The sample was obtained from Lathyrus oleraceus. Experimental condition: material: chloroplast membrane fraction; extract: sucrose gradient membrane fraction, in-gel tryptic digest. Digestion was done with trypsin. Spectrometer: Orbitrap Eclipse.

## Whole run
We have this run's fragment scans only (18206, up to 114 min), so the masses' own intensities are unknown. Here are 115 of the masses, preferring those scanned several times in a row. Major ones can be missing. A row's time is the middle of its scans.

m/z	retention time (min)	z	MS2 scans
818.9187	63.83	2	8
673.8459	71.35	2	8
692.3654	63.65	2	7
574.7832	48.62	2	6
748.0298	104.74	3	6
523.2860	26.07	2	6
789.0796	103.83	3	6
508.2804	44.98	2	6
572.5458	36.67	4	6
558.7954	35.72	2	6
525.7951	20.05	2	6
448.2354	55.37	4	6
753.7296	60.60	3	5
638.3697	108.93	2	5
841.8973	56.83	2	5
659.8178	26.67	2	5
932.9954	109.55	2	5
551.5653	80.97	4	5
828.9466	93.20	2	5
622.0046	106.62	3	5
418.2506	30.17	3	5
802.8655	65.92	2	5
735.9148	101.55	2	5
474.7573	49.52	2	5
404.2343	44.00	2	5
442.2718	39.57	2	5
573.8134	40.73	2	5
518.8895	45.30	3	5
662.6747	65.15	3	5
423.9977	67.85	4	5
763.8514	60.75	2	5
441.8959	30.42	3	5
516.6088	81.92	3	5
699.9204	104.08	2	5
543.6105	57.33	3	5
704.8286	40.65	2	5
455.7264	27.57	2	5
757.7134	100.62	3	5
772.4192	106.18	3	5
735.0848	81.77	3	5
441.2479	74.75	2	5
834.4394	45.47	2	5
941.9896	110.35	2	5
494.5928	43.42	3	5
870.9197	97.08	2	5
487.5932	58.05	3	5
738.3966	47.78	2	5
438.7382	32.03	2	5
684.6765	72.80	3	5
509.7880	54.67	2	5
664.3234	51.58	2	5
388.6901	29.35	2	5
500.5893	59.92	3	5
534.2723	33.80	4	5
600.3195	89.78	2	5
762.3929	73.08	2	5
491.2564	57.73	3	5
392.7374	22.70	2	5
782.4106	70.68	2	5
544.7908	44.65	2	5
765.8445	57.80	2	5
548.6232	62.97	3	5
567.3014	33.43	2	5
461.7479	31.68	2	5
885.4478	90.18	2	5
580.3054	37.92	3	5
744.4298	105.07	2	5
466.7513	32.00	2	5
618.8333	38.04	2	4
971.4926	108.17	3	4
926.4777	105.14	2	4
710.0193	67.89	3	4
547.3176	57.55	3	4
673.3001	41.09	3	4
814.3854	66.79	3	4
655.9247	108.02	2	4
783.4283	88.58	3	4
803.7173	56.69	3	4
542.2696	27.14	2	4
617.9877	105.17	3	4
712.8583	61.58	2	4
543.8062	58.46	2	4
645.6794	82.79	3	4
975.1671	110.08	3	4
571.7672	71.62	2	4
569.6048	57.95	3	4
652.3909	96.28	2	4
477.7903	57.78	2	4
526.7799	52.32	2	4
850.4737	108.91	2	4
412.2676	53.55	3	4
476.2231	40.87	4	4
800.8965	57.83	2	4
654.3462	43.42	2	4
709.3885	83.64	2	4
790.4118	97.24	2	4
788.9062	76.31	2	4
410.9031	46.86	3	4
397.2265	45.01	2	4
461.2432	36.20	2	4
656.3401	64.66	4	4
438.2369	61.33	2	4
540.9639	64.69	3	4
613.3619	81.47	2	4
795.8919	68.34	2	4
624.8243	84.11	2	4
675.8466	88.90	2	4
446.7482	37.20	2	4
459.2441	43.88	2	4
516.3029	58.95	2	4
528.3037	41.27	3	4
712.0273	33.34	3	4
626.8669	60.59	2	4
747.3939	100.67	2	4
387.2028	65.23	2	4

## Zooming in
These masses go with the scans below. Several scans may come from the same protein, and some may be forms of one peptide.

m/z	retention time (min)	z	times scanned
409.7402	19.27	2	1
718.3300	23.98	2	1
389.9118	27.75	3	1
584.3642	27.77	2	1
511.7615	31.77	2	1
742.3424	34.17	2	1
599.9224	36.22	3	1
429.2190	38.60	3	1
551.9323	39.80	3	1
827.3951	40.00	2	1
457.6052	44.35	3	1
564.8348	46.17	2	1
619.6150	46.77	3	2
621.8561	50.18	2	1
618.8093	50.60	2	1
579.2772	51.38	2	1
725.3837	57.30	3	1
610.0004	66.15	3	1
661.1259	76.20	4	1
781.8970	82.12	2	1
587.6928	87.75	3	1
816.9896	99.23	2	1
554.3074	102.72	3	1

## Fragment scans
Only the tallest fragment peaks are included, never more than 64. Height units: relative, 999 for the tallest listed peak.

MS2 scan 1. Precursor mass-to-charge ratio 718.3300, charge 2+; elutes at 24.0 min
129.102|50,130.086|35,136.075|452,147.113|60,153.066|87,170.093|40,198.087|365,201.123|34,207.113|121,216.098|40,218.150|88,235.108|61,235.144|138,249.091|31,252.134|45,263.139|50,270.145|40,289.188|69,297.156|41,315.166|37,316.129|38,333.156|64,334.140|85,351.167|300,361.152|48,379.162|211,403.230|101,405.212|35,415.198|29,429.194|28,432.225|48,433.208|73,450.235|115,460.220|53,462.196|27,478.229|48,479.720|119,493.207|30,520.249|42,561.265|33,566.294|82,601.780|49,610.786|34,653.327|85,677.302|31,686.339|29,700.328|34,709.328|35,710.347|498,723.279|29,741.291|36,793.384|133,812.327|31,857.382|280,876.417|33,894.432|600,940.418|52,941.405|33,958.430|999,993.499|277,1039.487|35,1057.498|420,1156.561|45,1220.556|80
Potential peptides:
1. GSAYVTM(+15.99)GSYNAAK: 99%
From: RRM domain-containing protein (KIW84_030064, A0A9D5AYW5)
Explained peaks: 147.113 -> y1, 218.150 -> y2, 289.188 -> y3, 403.230 -> y4, 566.294 -> y5, 653.327 -> y6, 710.347 -> y7, 857.382 -> y8, 429.194 -> y8^2, 958.430 -> y9, 479.720 -> y9^2, 1057.498 -> y10, 1220.556 -> y11, 610.786 -> y11^2, 216.098 -> b3, 379.162 -> b4, 478.229 -> b5, 129.102 -> y1-18, 130.086 -> y1-17, 201.123 -> y2-17, 793.384 -> y8-64, 894.432 -> y9-64, 940.418 -> y9-18, 941.405 -> y9-17, 993.499 -> y10-64, 1039.487 -> y10-18, 520.249 -> y10-18^2, 1156.561 -> y11-64, 601.780 -> y11-18^2, 198.087 -> b3-18, 361.152 -> b4-18, 460.220 -> b5-18, 561.265 -> b6-18, 351.167 -> a4, 450.235 -> a5, 709.328 -> precursor-18^2, 207.113 -> int AY-28, 235.108 -> int AY, 235.144 -> int YV-28, 249.091 -> int TM(+15.99), 263.139 -> int YV, 136.075 -> immonium Y

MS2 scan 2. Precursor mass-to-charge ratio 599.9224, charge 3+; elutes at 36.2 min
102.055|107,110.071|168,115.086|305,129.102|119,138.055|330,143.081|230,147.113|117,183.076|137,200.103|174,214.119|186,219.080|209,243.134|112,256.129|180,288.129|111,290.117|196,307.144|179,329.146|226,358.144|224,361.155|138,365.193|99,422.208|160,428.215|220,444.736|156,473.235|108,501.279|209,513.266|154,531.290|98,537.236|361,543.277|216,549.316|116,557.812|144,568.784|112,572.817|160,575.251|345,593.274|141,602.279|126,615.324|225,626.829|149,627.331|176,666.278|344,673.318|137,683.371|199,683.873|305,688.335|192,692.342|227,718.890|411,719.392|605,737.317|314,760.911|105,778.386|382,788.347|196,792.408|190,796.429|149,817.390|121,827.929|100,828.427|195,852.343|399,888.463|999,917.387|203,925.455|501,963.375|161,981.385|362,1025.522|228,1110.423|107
Potential peptides:
1. AQEVM(+15.99)LEEDAEDM(+15.99)QK: 99%
From: signal-recognition-particle GTPase (KIW84_031312, A0A9D4XQV9)
Explained peaks: 147.113 -> y1, 422.208 -> y3, 537.236 -> y4, 666.278 -> y5, 737.317 -> y6, 852.343 -> y7, 981.385 -> y8, 1110.423 -> y9, 200.103 -> b2, 329.146 -> b3, 428.215 -> b4, 575.251 -> b5, 688.335 -> b6, 129.102 -> y1-18, 473.235 -> y4-64, 602.279 -> y5-64, 673.318 -> y6-64, 788.347 -> y7-64, 917.387 -> y8-64, 963.375 -> y8-18, 183.076 -> b2-17, 102.055 -> immonium E
Likely interfering peptide: AAAM(+15.99)ALVQHPVVNATC(+57.02)K [z=3] - 143.081 -> b2, 214.119 -> b3, 307.144 -> y2, 361.155 -> b4, 593.274 -> y5, 692.342 -> y6, 888.463 -> y8, 1025.522 -> y9

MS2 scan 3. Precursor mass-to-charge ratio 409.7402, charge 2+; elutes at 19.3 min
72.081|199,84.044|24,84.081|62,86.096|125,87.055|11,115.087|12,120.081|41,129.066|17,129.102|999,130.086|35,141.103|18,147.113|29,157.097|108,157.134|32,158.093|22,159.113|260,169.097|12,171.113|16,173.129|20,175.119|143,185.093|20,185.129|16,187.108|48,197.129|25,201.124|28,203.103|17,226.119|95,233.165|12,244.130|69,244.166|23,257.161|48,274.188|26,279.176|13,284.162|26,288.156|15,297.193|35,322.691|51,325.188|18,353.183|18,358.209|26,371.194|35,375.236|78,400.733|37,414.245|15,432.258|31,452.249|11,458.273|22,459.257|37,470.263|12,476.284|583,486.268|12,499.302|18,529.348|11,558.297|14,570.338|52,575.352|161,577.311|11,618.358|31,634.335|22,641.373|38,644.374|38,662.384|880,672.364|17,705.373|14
Potential peptides:
1. GVSVTTVR: 99%
From: Sodium-dependent phosphate transport protein 1 (KIW84_054562, A0A9D5AK93)
Explained peaks: 175.119 -> y1, 274.188 -> y2, 375.236 -> y3, 476.284 -> y4, 575.352 -> y5, 662.384 -> y6, 157.097 -> b2, 244.130 -> b3, 158.093 -> y1-17, 257.161 -> y2-17, 358.209 -> y3-17, 458.273 -> y4-18, 459.257 -> y4-17, 279.176 -> y5-18^2, 322.691 -> y6-18^2, 226.119 -> b3-18, 325.188 -> b4-18, 129.102 -> a2, 400.733 -> precursor-18^2, 159.113 -> int VS-28, 169.097 -> int VS-18, 173.129 -> int VT-28, 185.093 -> int TT-18, 187.108 -> int VS, 201.124 -> int VT, 203.103 -> int TT, 288.156 -> int SVT, 72.081 -> immonium V

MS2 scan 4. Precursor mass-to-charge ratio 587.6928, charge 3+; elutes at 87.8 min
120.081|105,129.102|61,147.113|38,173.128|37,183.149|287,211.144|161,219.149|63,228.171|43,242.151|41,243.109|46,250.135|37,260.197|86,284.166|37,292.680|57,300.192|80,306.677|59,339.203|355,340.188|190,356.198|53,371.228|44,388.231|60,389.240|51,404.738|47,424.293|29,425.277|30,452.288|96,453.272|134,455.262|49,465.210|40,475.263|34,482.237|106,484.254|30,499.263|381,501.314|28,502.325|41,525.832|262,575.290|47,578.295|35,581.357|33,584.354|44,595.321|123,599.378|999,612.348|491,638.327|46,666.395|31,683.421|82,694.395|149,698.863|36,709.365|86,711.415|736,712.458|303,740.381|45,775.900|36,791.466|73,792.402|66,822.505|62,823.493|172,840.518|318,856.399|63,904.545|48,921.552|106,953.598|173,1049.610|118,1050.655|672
Potential peptides:
1. KQNQLVPLQIPLELK: 99%
From: DUF6821 domain-containing protein (KIW84_012363, A0A9D5BHD1)
Explained peaks: 147.113 -> y1, 260.197 -> y2, 389.240 -> y3, 502.325 -> y4, 599.378 -> y5, 300.192 -> y5^2, 712.458 -> y6, 840.518 -> y7, 953.598 -> y8, 1050.655 -> y9, 525.832 -> y9^2, 499.263 -> b4, 250.135 -> b4^2, 612.348 -> b5, 306.677 -> b5^2, 711.415 -> b6, 404.738 -> b7^2, 921.552 -> b8, 1049.610 -> b9, 129.102 -> y1-18, 371.228 -> y3-18, 822.505 -> y7-18, 823.493 -> y7-17, 120.081 -> b2-18^2, 482.237 -> b4-17, 595.321 -> b5-17, 694.395 -> b6-17, 584.354 -> a5, 683.421 -> a6, 183.149 -> int PL-28, 211.144 -> int PL, 242.151 -> int QL, 243.109 -> int QN, 339.203 -> int PLQ, 340.188 -> int PLE, 452.288 -> int PLQI, 453.272 -> int IPLE, 455.262 -> int NQLV, 484.254 -> int QNQL

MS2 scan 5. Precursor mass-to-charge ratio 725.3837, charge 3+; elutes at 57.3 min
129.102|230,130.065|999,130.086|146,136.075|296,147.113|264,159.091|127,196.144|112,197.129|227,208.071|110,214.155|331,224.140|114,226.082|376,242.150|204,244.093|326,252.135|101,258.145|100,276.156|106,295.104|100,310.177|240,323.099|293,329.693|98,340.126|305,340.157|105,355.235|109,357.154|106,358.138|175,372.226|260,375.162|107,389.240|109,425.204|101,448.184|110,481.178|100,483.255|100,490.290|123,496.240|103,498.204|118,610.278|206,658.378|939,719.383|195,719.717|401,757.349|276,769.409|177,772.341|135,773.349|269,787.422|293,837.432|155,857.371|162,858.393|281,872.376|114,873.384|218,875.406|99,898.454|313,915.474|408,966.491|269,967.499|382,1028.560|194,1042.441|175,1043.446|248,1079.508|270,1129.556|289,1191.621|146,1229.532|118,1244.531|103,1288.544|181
Potential peptides:
1. QLLEQNKEYIQEPATIEK: 99%
From: Mitochondrial ATP synthase subunit G protein (KIW84_070559, A0A9D4ZUL7)
Explained peaks: 147.113 -> y1, 276.156 -> y2, 389.240 -> y3, 490.290 -> y4, 658.378 -> y6, 329.693 -> y6^2, 787.422 -> y7, 915.474 -> y8, 1028.560 -> y9, 1191.621 -> y10, 242.150 -> b2, 355.235 -> b3, 129.102 -> y1-18, 130.086 -> y1-17, 258.145 -> y2-18, 769.409 -> y7-18, 898.454 -> y8-17, 224.140 -> b2-18, 966.491 -> b8-17, 483.255 -> b8-18^2, 1129.556 -> b9-17, 214.155 -> a2, 719.383 -> precursor-18^3, 136.075 -> immonium Y, 719.717 -> precursor-18^3 M+1

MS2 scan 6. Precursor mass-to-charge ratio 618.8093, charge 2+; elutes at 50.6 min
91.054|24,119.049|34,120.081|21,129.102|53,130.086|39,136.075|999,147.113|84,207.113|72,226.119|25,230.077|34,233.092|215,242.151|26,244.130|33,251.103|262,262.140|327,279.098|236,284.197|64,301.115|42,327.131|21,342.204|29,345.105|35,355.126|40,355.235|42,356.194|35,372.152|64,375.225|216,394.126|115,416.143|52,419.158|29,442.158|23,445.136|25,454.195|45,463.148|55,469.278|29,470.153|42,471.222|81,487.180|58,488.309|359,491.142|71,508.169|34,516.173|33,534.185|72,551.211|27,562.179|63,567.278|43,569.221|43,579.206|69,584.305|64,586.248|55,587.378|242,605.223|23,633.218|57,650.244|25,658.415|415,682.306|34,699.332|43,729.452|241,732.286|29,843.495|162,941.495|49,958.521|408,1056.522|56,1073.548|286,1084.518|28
Potential peptides:
1. YDDNAAVLIDK: 99%
From: Large ribosomal subunit protein uL14c (rpl14, D5MAM6)
Explained peaks: 147.113 -> y1, 262.140 -> y2, 375.225 -> y3, 488.309 -> y4, 587.378 -> y5, 658.415 -> y6, 729.452 -> y7, 843.495 -> y8, 958.521 -> y9, 1073.548 -> y10, 279.098 -> b2, 394.126 -> b3, 508.169 -> b4, 579.206 -> b5, 650.244 -> b6, 129.102 -> y1-18, 130.086 -> y1-17, 244.130 -> y2-18, 941.495 -> y9-17, 1056.522 -> y10-17, 491.142 -> b4-17, 562.179 -> b5-17, 633.218 -> b6-17, 732.286 -> b7-17, 251.103 -> a2, 551.211 -> a5, 230.077 -> int DN, 242.151 -> int AAV, 284.197 -> int AVL, 301.115 -> int DNA, 342.204 -> int LID, 345.105 -> int DDN, 355.235 -> int AAVL, 356.194 -> int NAAV, 372.152 -> int DNAA, 416.143 -> int DDNA, 136.075 -> immonium Y

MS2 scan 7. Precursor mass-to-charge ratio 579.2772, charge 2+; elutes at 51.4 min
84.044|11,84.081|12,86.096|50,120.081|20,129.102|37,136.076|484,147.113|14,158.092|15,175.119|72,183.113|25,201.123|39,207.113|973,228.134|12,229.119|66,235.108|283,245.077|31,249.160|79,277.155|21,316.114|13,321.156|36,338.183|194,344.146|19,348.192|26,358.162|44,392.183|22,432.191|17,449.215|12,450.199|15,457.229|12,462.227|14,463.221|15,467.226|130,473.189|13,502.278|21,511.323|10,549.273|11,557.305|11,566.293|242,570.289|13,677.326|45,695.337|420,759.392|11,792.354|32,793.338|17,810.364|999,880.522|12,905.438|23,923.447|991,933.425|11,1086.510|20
Potential peptides:
1. AYLDEVEYR: 99%
From: AIG1-type G domain-containing protein (KIW84_014572, A0A9D5GZA4)
Explained peaks: 175.119 -> y1, 338.183 -> y2, 467.226 -> y3, 566.293 -> y4, 695.337 -> y5, 810.364 -> y6, 923.447 -> y7, 462.227 -> y7^2, 1086.510 -> y8, 235.108 -> b2, 348.192 -> b3, 463.221 -> b4, 158.092 -> y1-17, 321.156 -> y2-17, 449.215 -> y3-18, 450.199 -> y3-17, 549.273 -> y4-17, 677.326 -> y5-18, 792.354 -> y6-18, 793.338 -> y6-17, 905.438 -> y7-18, 207.113 -> a2, 201.123 -> int LD-28, 229.119 -> int LD, 245.077 -> int DE, 249.160 -> int YL-28, 277.155 -> int YL, 344.146 -> int DEV, 358.162 -> int LDE, 392.183 -> int YLD, 457.229 -> int LDEV, 473.189 -> int DEVE, 84.044 -> immonium E-18, 86.096 -> immonium L/I, 136.076 -> immonium Y

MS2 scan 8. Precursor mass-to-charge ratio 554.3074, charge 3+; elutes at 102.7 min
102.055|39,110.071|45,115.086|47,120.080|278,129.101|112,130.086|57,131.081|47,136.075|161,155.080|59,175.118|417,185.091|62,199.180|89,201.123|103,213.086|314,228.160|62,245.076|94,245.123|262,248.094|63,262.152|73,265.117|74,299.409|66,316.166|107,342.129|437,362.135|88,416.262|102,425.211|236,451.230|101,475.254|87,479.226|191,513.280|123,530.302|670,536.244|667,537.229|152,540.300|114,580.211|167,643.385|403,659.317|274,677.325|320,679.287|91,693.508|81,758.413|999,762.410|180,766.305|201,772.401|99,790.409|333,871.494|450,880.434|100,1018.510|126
Potential peptides:
1. YPAFPTILDINQIR: 99%
From: 3-hydroxyacyl-[acyl-carrier-protein] dehydratase (KIW84_072486, A0A9D4VLV9)
Explained peaks: 175.118 -> y1, 416.262 -> y3, 530.302 -> y4, 643.385 -> y5, 758.413 -> y6, 871.494 -> y7, 479.226 -> b4, 677.325 -> b6, 790.409 -> b7, 1018.510 -> b9, 513.280 -> y4-17, 659.317 -> b6-18, 772.401 -> b7-18, 451.230 -> a4, 762.410 -> a7, 316.166 -> int PAF, 540.300 -> int PTILD, 120.080 -> immonium F, 136.075 -> immonium Y

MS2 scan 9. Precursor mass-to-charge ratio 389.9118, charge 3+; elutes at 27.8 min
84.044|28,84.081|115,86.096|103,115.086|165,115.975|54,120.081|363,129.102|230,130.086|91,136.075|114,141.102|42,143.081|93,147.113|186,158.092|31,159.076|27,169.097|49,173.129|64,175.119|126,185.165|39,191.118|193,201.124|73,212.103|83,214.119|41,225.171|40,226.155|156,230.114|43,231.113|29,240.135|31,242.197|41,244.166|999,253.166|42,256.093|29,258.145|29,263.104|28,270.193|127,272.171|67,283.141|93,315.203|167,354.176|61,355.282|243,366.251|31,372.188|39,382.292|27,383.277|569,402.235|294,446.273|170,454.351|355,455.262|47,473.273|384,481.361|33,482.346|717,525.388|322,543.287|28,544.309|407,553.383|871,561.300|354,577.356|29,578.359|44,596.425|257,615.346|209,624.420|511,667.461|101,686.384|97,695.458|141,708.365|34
Potential peptides:
1. RLIVAAAASAPK: 99%
From: Chlorophyll a-b binding protein, chloroplastic (KIW84_015744, A0A9D5BRN9)
Explained peaks: 147.113 -> y1, 244.166 -> y2, 315.203 -> y3, 402.235 -> y4, 473.273 -> y5, 544.309 -> y6, 615.346 -> y7, 686.384 -> y8, 270.193 -> b2, 383.277 -> b3, 482.346 -> b4, 553.383 -> b5, 624.420 -> b6, 695.458 -> b7, 129.102 -> y1-18, 130.086 -> y1-17, 226.155 -> y2-18, 455.262 -> y5-18, 253.166 -> b2-17, 366.251 -> b3-17, 242.197 -> a2, 355.282 -> a3, 454.351 -> a4, 525.388 -> a5, 596.425 -> a6, 667.461 -> a7, 115.086 -> int AA-28, 141.102 -> int AP-28, 143.081 -> int AA, 159.076 -> int AS, 169.097 -> int AP, 212.103 -> int AAS-18, 214.119 -> int AAA, 230.114 -> int AAS, 84.081 -> immonium K-17, 86.096 -> immonium L/I

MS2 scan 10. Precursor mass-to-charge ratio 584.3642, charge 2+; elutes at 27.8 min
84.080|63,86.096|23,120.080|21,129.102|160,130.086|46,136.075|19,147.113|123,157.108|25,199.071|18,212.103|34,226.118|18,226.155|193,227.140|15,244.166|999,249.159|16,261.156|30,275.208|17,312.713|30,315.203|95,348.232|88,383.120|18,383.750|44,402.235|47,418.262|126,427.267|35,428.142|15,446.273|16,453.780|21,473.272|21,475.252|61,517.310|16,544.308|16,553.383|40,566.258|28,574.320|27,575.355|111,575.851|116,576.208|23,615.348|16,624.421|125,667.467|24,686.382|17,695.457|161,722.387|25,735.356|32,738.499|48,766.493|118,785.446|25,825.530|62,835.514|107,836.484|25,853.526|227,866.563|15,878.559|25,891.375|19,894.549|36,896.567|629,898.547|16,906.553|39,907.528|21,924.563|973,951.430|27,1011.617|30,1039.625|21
Same neutral mass as scan 9, in a different charge state and at about the same time. Shared peaks include scan 9's y1, y2, y3, y4, y5, y6, y7 and y8.
Potential peptides:
1. RLIVAAAASAPK: 99%
From: Chlorophyll a-b binding protein, chloroplastic (KIW84_015744, A0A9D5BRN9)
Explained peaks: 147.113 -> y1, 244.166 -> y2, 315.203 -> y3, 402.235 -> y4, 473.272 -> y5, 544.308 -> y6, 615.348 -> y7, 686.382 -> y8, 785.446 -> y9, 1011.617 -> y11, 553.383 -> b5, 624.421 -> b6, 312.713 -> b6^2, 695.457 -> b7, 348.232 -> b7^2, 766.493 -> b8, 383.750 -> b8^2, 853.526 -> b9, 427.267 -> b9^2, 924.563 -> b10, 129.102 -> y1-18, 130.086 -> y1-17, 226.155 -> y2-18, 227.140 -> y2-17, 835.514 -> b9-18, 418.262 -> b9-18^2, 906.553 -> b10-18, 453.780 -> b10-18^2, 738.499 -> a8, 825.530 -> a9, 896.567 -> a10, 575.355 -> precursor-18^2, 575.851 -> precursor-17^2, 84.080 -> immonium K-17, 86.096 -> immonium L/I

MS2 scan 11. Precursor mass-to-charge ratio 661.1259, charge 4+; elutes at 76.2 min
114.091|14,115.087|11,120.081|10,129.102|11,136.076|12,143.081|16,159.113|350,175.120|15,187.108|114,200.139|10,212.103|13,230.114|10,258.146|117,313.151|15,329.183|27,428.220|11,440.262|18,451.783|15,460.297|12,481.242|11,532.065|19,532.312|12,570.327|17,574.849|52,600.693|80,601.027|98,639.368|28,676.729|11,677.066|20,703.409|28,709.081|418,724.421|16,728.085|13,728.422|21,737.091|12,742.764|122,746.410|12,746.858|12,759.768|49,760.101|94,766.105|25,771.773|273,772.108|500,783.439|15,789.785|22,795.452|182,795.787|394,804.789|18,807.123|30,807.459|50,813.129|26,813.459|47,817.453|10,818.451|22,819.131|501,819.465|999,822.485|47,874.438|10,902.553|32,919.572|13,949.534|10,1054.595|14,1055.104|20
Potential peptides:
1. SVAASTPLDRPVGLESAAPLLRPAPR: 99%
From: AIG1-type G domain-containing protein (KIW84_014572, A0A9D5GZA4)
Explained peaks: 175.120 -> y1, 440.262 -> y4, 460.297 -> y8^2, 574.849 -> y11^2, 639.368 -> y12^2, 724.421 -> y14^2, 822.485 -> y16^2, 600.693 -> y17^3, 676.729 -> y19^3, 709.081 -> y20^3, 742.764 -> y21^3, 771.773 -> y22^3, 795.452 -> y23^3, 819.131 -> y24^3, 187.108 -> b2, 258.146 -> b3, 329.183 -> b4, 902.553 -> y8-17, 451.783 -> y8-17^2, 949.534 -> y18-17^2, 1054.595 -> y20-17^2, 159.113 -> a2, 115.087 -> int AA-28, 143.081 -> int AA, 212.103 -> int AAS-18, 230.114 -> int AAS, 601.027 -> y17^3 M+1, 677.066 -> y19^3 M+1, 772.108 -> y22^3 M+1, 795.787 -> y23^3 M+1, 819.465 -> y24^3 M+1, 1055.104 -> y20-17^2 M+1

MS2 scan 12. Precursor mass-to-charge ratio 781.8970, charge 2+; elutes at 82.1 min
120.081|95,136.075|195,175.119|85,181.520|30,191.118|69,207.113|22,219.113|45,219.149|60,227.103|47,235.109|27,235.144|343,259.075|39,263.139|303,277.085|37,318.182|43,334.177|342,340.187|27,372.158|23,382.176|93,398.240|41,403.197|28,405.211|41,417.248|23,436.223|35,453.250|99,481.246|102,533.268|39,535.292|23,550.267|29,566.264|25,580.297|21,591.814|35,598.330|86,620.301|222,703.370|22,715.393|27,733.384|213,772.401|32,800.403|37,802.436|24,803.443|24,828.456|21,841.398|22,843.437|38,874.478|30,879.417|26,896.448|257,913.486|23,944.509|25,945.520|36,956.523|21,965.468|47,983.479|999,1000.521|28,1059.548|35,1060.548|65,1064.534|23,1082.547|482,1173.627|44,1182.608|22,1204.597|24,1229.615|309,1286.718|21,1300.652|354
Potential peptides:
1. VYAFVSYLSQTER: 99%
From: RRM domain-containing protein (KIW84_030064, A0A9D5AYW5)
Explained peaks: 175.119 -> y1, 405.211 -> y3, 533.268 -> y4, 620.301 -> y5, 733.384 -> y6, 896.448 -> y7, 983.479 -> y8, 1082.547 -> y9, 1229.615 -> y10, 1300.652 -> y11, 263.139 -> b2, 334.177 -> b3, 481.246 -> b4, 879.417 -> y7-17, 965.468 -> y8-18, 1064.534 -> y9-18, 235.144 -> a2, 453.250 -> a4, 191.118 -> int AF-28, 207.113 -> int YA-28, 219.113 -> int AF, 235.109 -> int YA, 318.182 -> int AFV, 382.176 -> int YAF, 120.081 -> immonium F, 136.075 -> immonium Y

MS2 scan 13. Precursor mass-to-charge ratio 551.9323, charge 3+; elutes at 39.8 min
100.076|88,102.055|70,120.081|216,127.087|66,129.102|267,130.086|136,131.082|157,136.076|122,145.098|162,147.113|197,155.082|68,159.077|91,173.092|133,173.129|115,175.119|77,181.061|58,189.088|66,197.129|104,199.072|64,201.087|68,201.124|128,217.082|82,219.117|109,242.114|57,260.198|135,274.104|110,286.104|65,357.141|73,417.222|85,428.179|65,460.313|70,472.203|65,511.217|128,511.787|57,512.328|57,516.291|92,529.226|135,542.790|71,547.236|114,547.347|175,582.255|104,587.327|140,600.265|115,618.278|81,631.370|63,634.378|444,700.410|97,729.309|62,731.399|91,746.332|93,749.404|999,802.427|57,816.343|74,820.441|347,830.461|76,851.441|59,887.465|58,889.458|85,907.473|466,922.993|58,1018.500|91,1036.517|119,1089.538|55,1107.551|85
Potential peptides:
1. ATSESAAESADSSSLLK: 99%
From: Chloroplast phosphoenolpyruvate/phosphate translocator (KIW84_053379, A4UTS3)
Explained peaks: 147.113 -> y1, 260.198 -> y2, 460.313 -> y4, 547.347 -> y5, 634.378 -> y6, 749.404 -> y7, 820.441 -> y8, 907.473 -> y9, 1036.517 -> y10, 1107.551 -> y11, 173.092 -> b2, 547.236 -> b6, 618.278 -> b7, 129.102 -> y1-18, 130.086 -> y1-17, 731.399 -> y7-18, 802.427 -> y8-18, 889.458 -> y9-18, 1018.500 -> y10-18, 1089.538 -> y11-18, 155.082 -> b2-18, 242.114 -> b3-18, 529.226 -> b6-18, 600.265 -> b7-18, 729.309 -> b8-18, 816.343 -> b9-18, 145.098 -> a2, 131.082 -> int SA-28, 159.077 -> int SA, 173.129 -> int SL-28, 189.088 -> int TS, 199.072 -> int SE-18, 201.087 -> int AE, 201.124 -> int SL, 217.082 -> int SE, 274.104 -> int SAD, 102.055 -> immonium E

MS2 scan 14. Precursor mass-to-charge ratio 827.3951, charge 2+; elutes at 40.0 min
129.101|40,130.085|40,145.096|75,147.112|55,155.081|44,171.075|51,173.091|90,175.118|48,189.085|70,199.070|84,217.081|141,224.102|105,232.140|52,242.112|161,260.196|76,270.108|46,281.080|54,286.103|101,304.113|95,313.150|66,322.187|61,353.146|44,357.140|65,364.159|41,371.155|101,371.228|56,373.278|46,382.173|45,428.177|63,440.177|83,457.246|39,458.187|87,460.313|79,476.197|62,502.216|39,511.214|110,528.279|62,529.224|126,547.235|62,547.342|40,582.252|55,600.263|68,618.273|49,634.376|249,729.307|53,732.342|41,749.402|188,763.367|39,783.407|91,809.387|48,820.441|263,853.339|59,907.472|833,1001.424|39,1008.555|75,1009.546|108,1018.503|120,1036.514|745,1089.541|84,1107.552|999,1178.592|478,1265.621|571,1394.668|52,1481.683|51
Same neutral mass as scan 13, at another charge and at about the same time. Recurring here: that scan's y4, y5, y6, y7, y8, y9, y10 and y11.
Potential peptides:
1. ATSESAAESADSSSLLK: 99%
From: Chloroplast phosphoenolpyruvate/phosphate translocator (KIW84_053379, A4UTS3)
Explained peaks: 147.112 -> y1, 260.196 -> y2, 373.278 -> y3, 460.313 -> y4, 547.342 -> y5, 634.376 -> y6, 749.402 -> y7, 820.441 -> y8, 907.472 -> y9, 1036.514 -> y10, 1107.552 -> y11, 1178.592 -> y12, 1265.621 -> y13, 1394.668 -> y14, 1481.683 -> y15, 173.091 -> b2, 476.197 -> b5, 547.235 -> b6, 618.273 -> b7, 129.101 -> y1-18, 130.085 -> y1-17, 1018.503 -> y10-18, 1089.541 -> y11-18, 732.342 -> y15-18^2, 155.081 -> b2-18, 242.112 -> b3-18, 371.155 -> b4-18, 458.187 -> b5-18, 529.224 -> b6-18, 600.263 -> b7-18, 729.307 -> b8-18, 145.096 -> a2, 171.075 -> int TS-18, 189.085 -> int TS, 199.070 -> int SE-18, 217.081 -> int SE, 286.103 -> int SES-18, 304.113 -> int SES

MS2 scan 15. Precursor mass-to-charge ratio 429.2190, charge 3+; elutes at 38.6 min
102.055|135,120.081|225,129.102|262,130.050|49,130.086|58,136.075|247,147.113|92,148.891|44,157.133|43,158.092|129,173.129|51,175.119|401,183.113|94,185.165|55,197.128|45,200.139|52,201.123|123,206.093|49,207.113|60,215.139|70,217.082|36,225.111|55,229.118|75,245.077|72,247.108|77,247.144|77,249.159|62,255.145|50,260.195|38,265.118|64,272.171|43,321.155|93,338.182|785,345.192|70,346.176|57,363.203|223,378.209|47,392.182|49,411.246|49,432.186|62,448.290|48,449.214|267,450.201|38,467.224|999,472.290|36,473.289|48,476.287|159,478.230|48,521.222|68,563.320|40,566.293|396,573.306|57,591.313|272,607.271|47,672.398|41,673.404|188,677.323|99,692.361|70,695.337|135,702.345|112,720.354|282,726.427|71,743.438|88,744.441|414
Relative to scan 7, the neutral mass is about 128.10 Da heavier. The peaks in common include scan 7's y1, y2, y3, y4 and y5. Moved by the same mass: scan 7's b2 to 363.203 (b3 here), b3 to 476.287 (b4 here), b4 to 591.313 (b5 here).
Potential peptides:
1. KAYLDEVEYR: 99%
From: AIG1-type G domain-containing protein (KIW84_014572, A0A9D5GZA4)
Explained peaks: 175.119 -> y1, 338.182 -> y2, 467.224 -> y3, 566.293 -> y4, 695.337 -> y5, 200.139 -> b2, 363.203 -> b3, 476.287 -> b4, 591.313 -> b5, 720.354 -> b6, 158.092 -> y1-17, 321.155 -> y2-17, 449.214 -> y3-18, 450.201 -> y3-17, 225.111 -> y3-18^2, 677.323 -> y5-18, 183.113 -> b2-17, 345.192 -> b3-18, 346.176 -> b3-17, 573.306 -> b5-18, 702.345 -> b6-18, 448.290 -> a4, 563.320 -> a5, 692.361 -> a6, 201.123 -> int LD-28, 217.082 -> int DE-28, 229.118 -> int LD, 245.077 -> int DE, 392.182 -> int YLD, 521.222 -> int YLDE, 102.055 -> immonium E, 136.075 -> immonium Y

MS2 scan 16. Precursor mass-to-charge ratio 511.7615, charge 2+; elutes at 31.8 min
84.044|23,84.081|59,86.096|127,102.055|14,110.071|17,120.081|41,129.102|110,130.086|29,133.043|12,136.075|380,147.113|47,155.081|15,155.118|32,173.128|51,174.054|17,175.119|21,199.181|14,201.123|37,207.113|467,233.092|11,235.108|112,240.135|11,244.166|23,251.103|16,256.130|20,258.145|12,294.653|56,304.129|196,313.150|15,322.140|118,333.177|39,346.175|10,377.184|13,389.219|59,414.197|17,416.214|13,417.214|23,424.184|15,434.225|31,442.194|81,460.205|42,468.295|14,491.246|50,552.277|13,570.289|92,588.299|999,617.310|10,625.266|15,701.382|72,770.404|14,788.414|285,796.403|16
Potential peptides:
1. AYSIPGTGEK: 99%
From: AB hydrolase-1 domain-containing protein (KIW84_046189, A0A9D4XN65)
Explained peaks: 147.113 -> y1, 333.177 -> y3, 434.225 -> y4, 491.246 -> y5, 588.299 -> y6, 294.653 -> y6^2, 701.382 -> y7, 788.414 -> y8, 235.108 -> b2, 322.140 -> b3, 129.102 -> y1-18, 130.086 -> y1-17, 258.145 -> y2-18, 416.214 -> y4-18, 570.289 -> y6-18, 770.404 -> y8-18, 304.129 -> b3-18, 417.214 -> b4-18, 207.113 -> a2, 155.081 -> int PG, 173.128 -> int SI-28, 201.123 -> int SI, 233.092 -> int YS-18, 251.103 -> int YS, 256.130 -> int PGT, 313.150 -> int PGTG, 442.194 -> int PGTGE, 84.044 -> immonium E-18, 84.081 -> immonium K-17, 86.096 -> immonium L/I, 102.055 -> immonium E, 136.075 -> immonium Y

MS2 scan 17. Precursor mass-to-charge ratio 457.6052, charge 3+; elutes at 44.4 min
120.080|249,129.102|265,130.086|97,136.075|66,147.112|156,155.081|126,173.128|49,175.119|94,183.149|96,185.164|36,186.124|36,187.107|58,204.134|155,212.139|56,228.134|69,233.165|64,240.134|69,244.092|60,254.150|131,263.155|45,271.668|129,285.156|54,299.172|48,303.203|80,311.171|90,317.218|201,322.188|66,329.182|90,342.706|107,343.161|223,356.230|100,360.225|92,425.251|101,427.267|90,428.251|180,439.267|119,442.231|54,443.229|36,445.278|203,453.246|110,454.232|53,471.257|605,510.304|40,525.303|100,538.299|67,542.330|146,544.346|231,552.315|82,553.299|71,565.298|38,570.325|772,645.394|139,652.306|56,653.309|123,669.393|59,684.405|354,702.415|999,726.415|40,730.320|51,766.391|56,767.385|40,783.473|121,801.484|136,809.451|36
Potential peptides:
1. KVQDVVGTVQGIK: 95%
From: AIG1-type G domain-containing protein (KIW84_014572, A0A9D5GZA4)
Explained peaks: 147.112 -> y1, 317.218 -> y3, 445.278 -> y4, 544.346 -> y5, 645.394 -> y6, 702.415 -> y7, 801.484 -> y8, 356.230 -> b3, 471.257 -> b4, 570.325 -> b5, 669.393 -> b6, 726.415 -> b7, 129.102 -> y1-18, 130.086 -> y1-17, 427.267 -> y4-18, 428.251 -> y4-17, 684.405 -> y7-18, 342.706 -> y7-18^2, 783.473 -> y8-18, 453.246 -> b4-18, 454.232 -> b4-17, 552.315 -> b5-18, 553.299 -> b5-17, 809.451 -> b8-18, 542.330 -> a5, 228.134 -> int VQ, 244.092 -> int QD, 285.156 -> int VQG, 299.172 -> int QGI, 311.171 -> int TVQ-18, 329.182 -> int TVQ, 343.161 -> int VQD, 442.231 -> int VQDV

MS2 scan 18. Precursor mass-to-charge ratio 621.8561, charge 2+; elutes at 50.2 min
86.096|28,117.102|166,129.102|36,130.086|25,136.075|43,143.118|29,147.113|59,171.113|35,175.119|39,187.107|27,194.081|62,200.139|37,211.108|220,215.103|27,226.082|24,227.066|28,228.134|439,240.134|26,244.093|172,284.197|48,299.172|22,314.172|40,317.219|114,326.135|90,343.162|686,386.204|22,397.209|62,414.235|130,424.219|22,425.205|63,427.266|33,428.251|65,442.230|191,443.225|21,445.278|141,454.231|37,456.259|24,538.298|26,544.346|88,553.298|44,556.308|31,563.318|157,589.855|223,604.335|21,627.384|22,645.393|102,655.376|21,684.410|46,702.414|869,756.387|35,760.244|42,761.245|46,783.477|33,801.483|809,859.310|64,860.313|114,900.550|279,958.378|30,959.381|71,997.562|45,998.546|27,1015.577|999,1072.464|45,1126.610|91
Compared with scan 17, this peptide measures about 128.10 Da lighter. The peaks in common include scan 17's y1, y3, y4, y5, y6, y7 and y8. Moved by the same mass: that scan's b3 to 228.134 (b2 here), b4 to 343.162 (b3 here), b5 to 442.230 (b4 here).
Potential peptides:
1. VQDVVGTVQGIK: 99%
From: AIG1-type G domain-containing protein (KIW84_014572, A0A9D5GZA4)
Explained peaks: 147.113 -> y1, 317.219 -> y3, 445.278 -> y4, 544.346 -> y5, 645.393 -> y6, 702.414 -> y7, 801.483 -> y8, 900.550 -> y9, 1015.577 -> y10, 228.134 -> b2, 343.162 -> b3, 442.230 -> b4, 129.102 -> y1-18, 130.086 -> y1-17, 427.266 -> y4-18, 428.251 -> y4-17, 627.384 -> y6-18, 684.410 -> y7-18, 783.477 -> y8-18, 997.562 -> y10-18, 998.546 -> y10-17, 1126.610 -> y11-17, 563.318 -> y11-18^2, 211.108 -> b2-17, 326.135 -> b3-17, 424.219 -> b4-18, 425.205 -> b4-17, 200.139 -> a2, 414.235 -> a4, 143.118 -> int GI-28, 171.113 -> int GI, 187.107 -> int DV-28, 215.103 -> int DV, 244.093 -> int QD, 299.172 -> int QGI, 314.172 -> int DVV, 386.204 -> int GTVQ, 86.096 -> immonium L/I

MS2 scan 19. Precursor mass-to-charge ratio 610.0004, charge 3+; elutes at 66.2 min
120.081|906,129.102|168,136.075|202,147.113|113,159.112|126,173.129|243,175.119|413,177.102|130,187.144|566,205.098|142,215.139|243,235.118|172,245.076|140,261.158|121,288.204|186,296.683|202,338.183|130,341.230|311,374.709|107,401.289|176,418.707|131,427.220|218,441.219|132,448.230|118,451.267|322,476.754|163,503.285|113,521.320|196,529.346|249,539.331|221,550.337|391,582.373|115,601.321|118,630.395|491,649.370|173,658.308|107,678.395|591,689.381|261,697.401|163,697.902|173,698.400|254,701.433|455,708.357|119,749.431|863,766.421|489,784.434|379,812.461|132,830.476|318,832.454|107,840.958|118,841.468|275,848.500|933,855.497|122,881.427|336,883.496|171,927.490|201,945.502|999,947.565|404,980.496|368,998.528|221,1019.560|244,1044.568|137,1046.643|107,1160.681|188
Potential peptides:
1. FGQTPHNVVVAQVLYR: 99%
From: AIG1-type G domain-containing protein (KIW84_014572, A0A9D5GZA4)
Explained peaks: 175.119 -> y1, 338.183 -> y2, 451.267 -> y3, 550.337 -> y4, 678.395 -> y5, 749.431 -> y6, 848.500 -> y7, 947.565 -> y8, 1046.643 -> y9, 1160.681 -> y10, 649.370 -> y11^2, 697.902 -> y12^2, 812.461 -> y14^2, 840.958 -> y15^2, 205.098 -> b2, 881.427 -> b8, 441.219 -> b8^2, 980.496 -> b9, 832.454 -> y15-17^2, 177.102 -> a2, 235.118 -> int PH, 448.230 -> int PHNV, 120.081 -> immonium F, 136.075 -> immonium Y, 698.400 -> y12^2 M+1

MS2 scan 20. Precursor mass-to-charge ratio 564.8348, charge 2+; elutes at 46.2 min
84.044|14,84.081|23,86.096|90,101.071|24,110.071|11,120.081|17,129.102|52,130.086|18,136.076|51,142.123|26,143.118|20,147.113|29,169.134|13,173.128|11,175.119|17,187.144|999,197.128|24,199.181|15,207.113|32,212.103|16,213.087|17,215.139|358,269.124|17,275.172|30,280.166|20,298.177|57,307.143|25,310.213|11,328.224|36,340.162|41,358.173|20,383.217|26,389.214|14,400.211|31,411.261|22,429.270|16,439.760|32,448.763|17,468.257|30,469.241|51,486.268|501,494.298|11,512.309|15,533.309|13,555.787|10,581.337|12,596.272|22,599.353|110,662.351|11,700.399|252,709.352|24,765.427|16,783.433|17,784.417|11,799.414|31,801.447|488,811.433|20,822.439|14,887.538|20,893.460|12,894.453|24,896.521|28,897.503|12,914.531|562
Potential peptides:
1. TIITTLPNGAK: 99%
From: Complex III subunit II (KIW84_070535, A0A9D4VI25)
Explained peaks: 147.113 -> y1, 275.172 -> y3, 389.214 -> y4, 486.268 -> y5, 599.353 -> y6, 700.399 -> y7, 801.447 -> y8, 914.531 -> y9, 215.139 -> b2, 328.224 -> b3, 429.270 -> b4, 129.102 -> y1-18, 130.086 -> y1-17, 469.241 -> y5-17, 783.433 -> y8-18, 784.417 -> y8-17, 896.521 -> y9-18, 897.503 -> y9-17, 448.763 -> y9-18^2, 197.128 -> b2-18, 310.213 -> b3-18, 411.261 -> b4-18, 512.309 -> b5-18, 187.144 -> a2, 212.103 -> int PN, 269.124 -> int PNG, 340.162 -> int PNGA, 84.081 -> immonium K-17, 86.096 -> immonium L/I

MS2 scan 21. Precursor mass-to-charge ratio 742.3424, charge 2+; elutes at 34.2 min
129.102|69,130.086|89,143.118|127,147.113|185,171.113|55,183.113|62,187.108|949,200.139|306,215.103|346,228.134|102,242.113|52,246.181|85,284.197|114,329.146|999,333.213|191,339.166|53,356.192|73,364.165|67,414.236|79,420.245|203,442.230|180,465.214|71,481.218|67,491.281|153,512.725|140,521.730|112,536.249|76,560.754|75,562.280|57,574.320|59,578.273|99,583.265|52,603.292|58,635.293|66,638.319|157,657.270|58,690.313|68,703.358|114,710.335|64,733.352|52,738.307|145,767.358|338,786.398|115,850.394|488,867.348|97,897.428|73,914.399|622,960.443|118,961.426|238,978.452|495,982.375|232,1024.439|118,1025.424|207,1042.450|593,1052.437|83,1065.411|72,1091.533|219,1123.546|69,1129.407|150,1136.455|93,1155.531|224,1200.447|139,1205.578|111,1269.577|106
Potential peptides:
1. DVNLQM(+15.99)EM(+15.99)ASSVK: 99%
From: AIG1-type G domain-containing protein (KIW84_014572, A0A9D5GZA4)
Explained peaks: 147.113 -> y1, 246.181 -> y2, 333.213 -> y3, 420.245 -> y4, 491.281 -> y5, 638.319 -> y6, 767.358 -> y7, 914.399 -> y8, 1042.450 -> y9, 521.730 -> y9^2, 1155.531 -> y10, 578.273 -> y10^2, 1269.577 -> y11, 635.293 -> y11^2, 215.103 -> b2, 329.146 -> b3, 442.230 -> b4, 129.102 -> y1-18, 130.086 -> y1-17, 574.320 -> y6-64, 703.358 -> y7-64, 850.394 -> y8-64, 978.452 -> y9-64, 1024.439 -> y9-18, 1025.424 -> y9-17, 512.725 -> y9-18^2, 1091.533 -> y10-64, 1205.578 -> y11-64, 603.292 -> y11-64^2, 187.108 -> a2, 414.236 -> a4, 200.139 -> int NL-28, 228.134 -> int NL, 356.192 -> int NLQ

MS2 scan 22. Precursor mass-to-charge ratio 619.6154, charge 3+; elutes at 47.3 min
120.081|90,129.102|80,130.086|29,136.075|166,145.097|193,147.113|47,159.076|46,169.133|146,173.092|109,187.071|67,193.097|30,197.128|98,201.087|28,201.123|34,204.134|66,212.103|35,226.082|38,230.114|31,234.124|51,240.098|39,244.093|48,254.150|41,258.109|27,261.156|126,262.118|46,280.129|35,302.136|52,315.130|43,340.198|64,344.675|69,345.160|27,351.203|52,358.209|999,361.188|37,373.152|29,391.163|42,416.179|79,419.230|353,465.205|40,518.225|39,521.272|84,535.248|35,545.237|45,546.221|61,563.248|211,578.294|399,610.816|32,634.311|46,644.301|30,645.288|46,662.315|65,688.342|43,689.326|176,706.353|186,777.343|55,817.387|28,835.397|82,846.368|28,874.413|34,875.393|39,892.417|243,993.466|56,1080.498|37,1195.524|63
Potential peptides: unassigned

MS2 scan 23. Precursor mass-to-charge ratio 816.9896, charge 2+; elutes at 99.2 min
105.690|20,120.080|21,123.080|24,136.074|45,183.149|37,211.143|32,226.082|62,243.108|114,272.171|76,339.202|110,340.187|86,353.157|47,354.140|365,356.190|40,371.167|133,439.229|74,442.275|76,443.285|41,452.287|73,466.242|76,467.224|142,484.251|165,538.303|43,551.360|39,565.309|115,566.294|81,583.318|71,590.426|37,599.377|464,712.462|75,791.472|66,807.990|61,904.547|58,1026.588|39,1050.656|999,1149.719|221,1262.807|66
Relative to scan 4, this peptide measures about 128.09 Da lighter. The peaks in common include scan 4's y5, y6 and y9. Moved by the same mass: scan 4's b4 to 371.167 (b3 here), b5 to 484.251 (b4 here), b6 to 583.318 (b5 here).
Potential peptides:
1. QNQLVPLQIPLELK: 90%
From: DUF6821 domain-containing protein (KIW84_012363, A0A9D5BHD1)
Explained peaks: 599.377 -> y5, 712.462 -> y6, 1050.656 -> y9, 1149.719 -> y10, 1262.807 -> y11, 243.108 -> b2, 371.167 -> b3, 484.251 -> b4, 583.318 -> b5, 226.082 -> b2-17, 353.157 -> b3-18, 354.140 -> b3-17, 466.242 -> b4-18, 467.224 -> b4-17, 565.309 -> b5-18, 566.294 -> b5-17, 183.149 -> int PL-28, 211.143 -> int PL, 339.202 -> int PLQ, 340.187 -> int PLE, 356.190 -> int NQL, 452.287 -> int PLQI

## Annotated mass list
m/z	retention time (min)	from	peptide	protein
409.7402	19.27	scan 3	GVSVTTVR	Sodium-dependent phosphate transport protein 1 (A0A9D5AK93)
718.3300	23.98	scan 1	GSAYVTM(+15.99)GSYNAAK	RRM domain-containing protein (A0A9D5AYW5)
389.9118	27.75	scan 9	RLIVAAAASAPK	Chlorophyll a-b binding protein, chloroplastic (A0A9D5BRN9)
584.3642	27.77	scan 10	RLIVAAAASAPK	Chlorophyll a-b binding protein, chloroplastic (A0A9D5BRN9)
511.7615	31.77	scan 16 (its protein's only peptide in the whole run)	AYSIPGTGEK	AB hydrolase-1 domain-containing protein (A0A9D4XN65) (rests on one peptide)
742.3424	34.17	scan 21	DVNLQM(+15.99)EM(+15.99)ASSVK	AIG1-type G domain-containing protein (A0A9D5GZA4)
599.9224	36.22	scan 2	AQEVM(+15.99)LEEDAEDM(+15.99)QK	signal-recognition-particle GTPase (A0A9D4XQV9)
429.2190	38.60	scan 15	KAYLDEVEYR	AIG1-type G domain-containing protein (A0A9D5GZA4)
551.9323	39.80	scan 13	ATSESAAESADSSSLLK	Chloroplast phosphoenolpyruvate/phosphate translocator (A4UTS3)
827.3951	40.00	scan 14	ATSESAAESADSSSLLK	Chloroplast phosphoenolpyruvate/phosphate translocator (A4UTS3)
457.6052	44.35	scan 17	KVQDVVGTVQGIK	AIG1-type G domain-containing protein (A0A9D5GZA4)
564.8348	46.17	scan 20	TIITTLPNGAK	Complex III subunit II (A0A9D4VI25)
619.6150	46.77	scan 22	unknown	-
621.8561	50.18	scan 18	VQDVVGTVQGIK	AIG1-type G domain-containing protein (A0A9D5GZA4)
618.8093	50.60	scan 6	YDDNAAVLIDK	rpl14
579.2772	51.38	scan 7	AYLDEVEYR	AIG1-type G domain-containing protein (A0A9D5GZA4)
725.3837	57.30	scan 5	QLLEQNKEYIQEPATIEK	Mitochondrial ATP synthase subunit G protein (A0A9D4ZUL7)
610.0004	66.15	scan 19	FGQTPHNVVVAQVLYR	AIG1-type G domain-containing protein (A0A9D5GZA4)
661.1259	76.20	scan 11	SVAASTPLDRPVGLESAAPLLRPAPR	AIG1-type G domain-containing protein (A0A9D5GZA4)
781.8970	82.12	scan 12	VYAFVSYLSQTER	RRM domain-containing protein (A0A9D5AYW5)
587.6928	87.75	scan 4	KQNQLVPLQIPLELK	DUF6821 domain-containing protein (A0A9D5BHD1)
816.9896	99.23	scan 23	QNQLVPLQIPLELK	DUF6821 domain-containing protein (A0A9D5BHD1)
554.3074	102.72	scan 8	YPAFPTILDINQIR	3-hydroxyacyl-[acyl-carrier-protein] dehydratase (A0A9D4VLV9)

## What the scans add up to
- Scans 1 and 12: 2 peptides of RRM domain-containing protein (KIW84_030064, A0A9D5AYW5). These scans cover residues 128-141 and 232-244 of its 271 residues.
- Scans 4 and 23: 2 peptides of DUF6821 domain-containing protein (KIW84_012363, A0A9D5BHD1). These scans cover residues 27-41 of its 215 residues.
- Scans 7, 11, 15, 17, 18, 19 and 21: 7 peptides of AIG1-type G domain-containing protein (KIW84_014572, A0A9D5GZA4). These scans cover residues 633-658, 767-782, 860-872, 1126-1135 and 1259-1271 of its 1455 residues.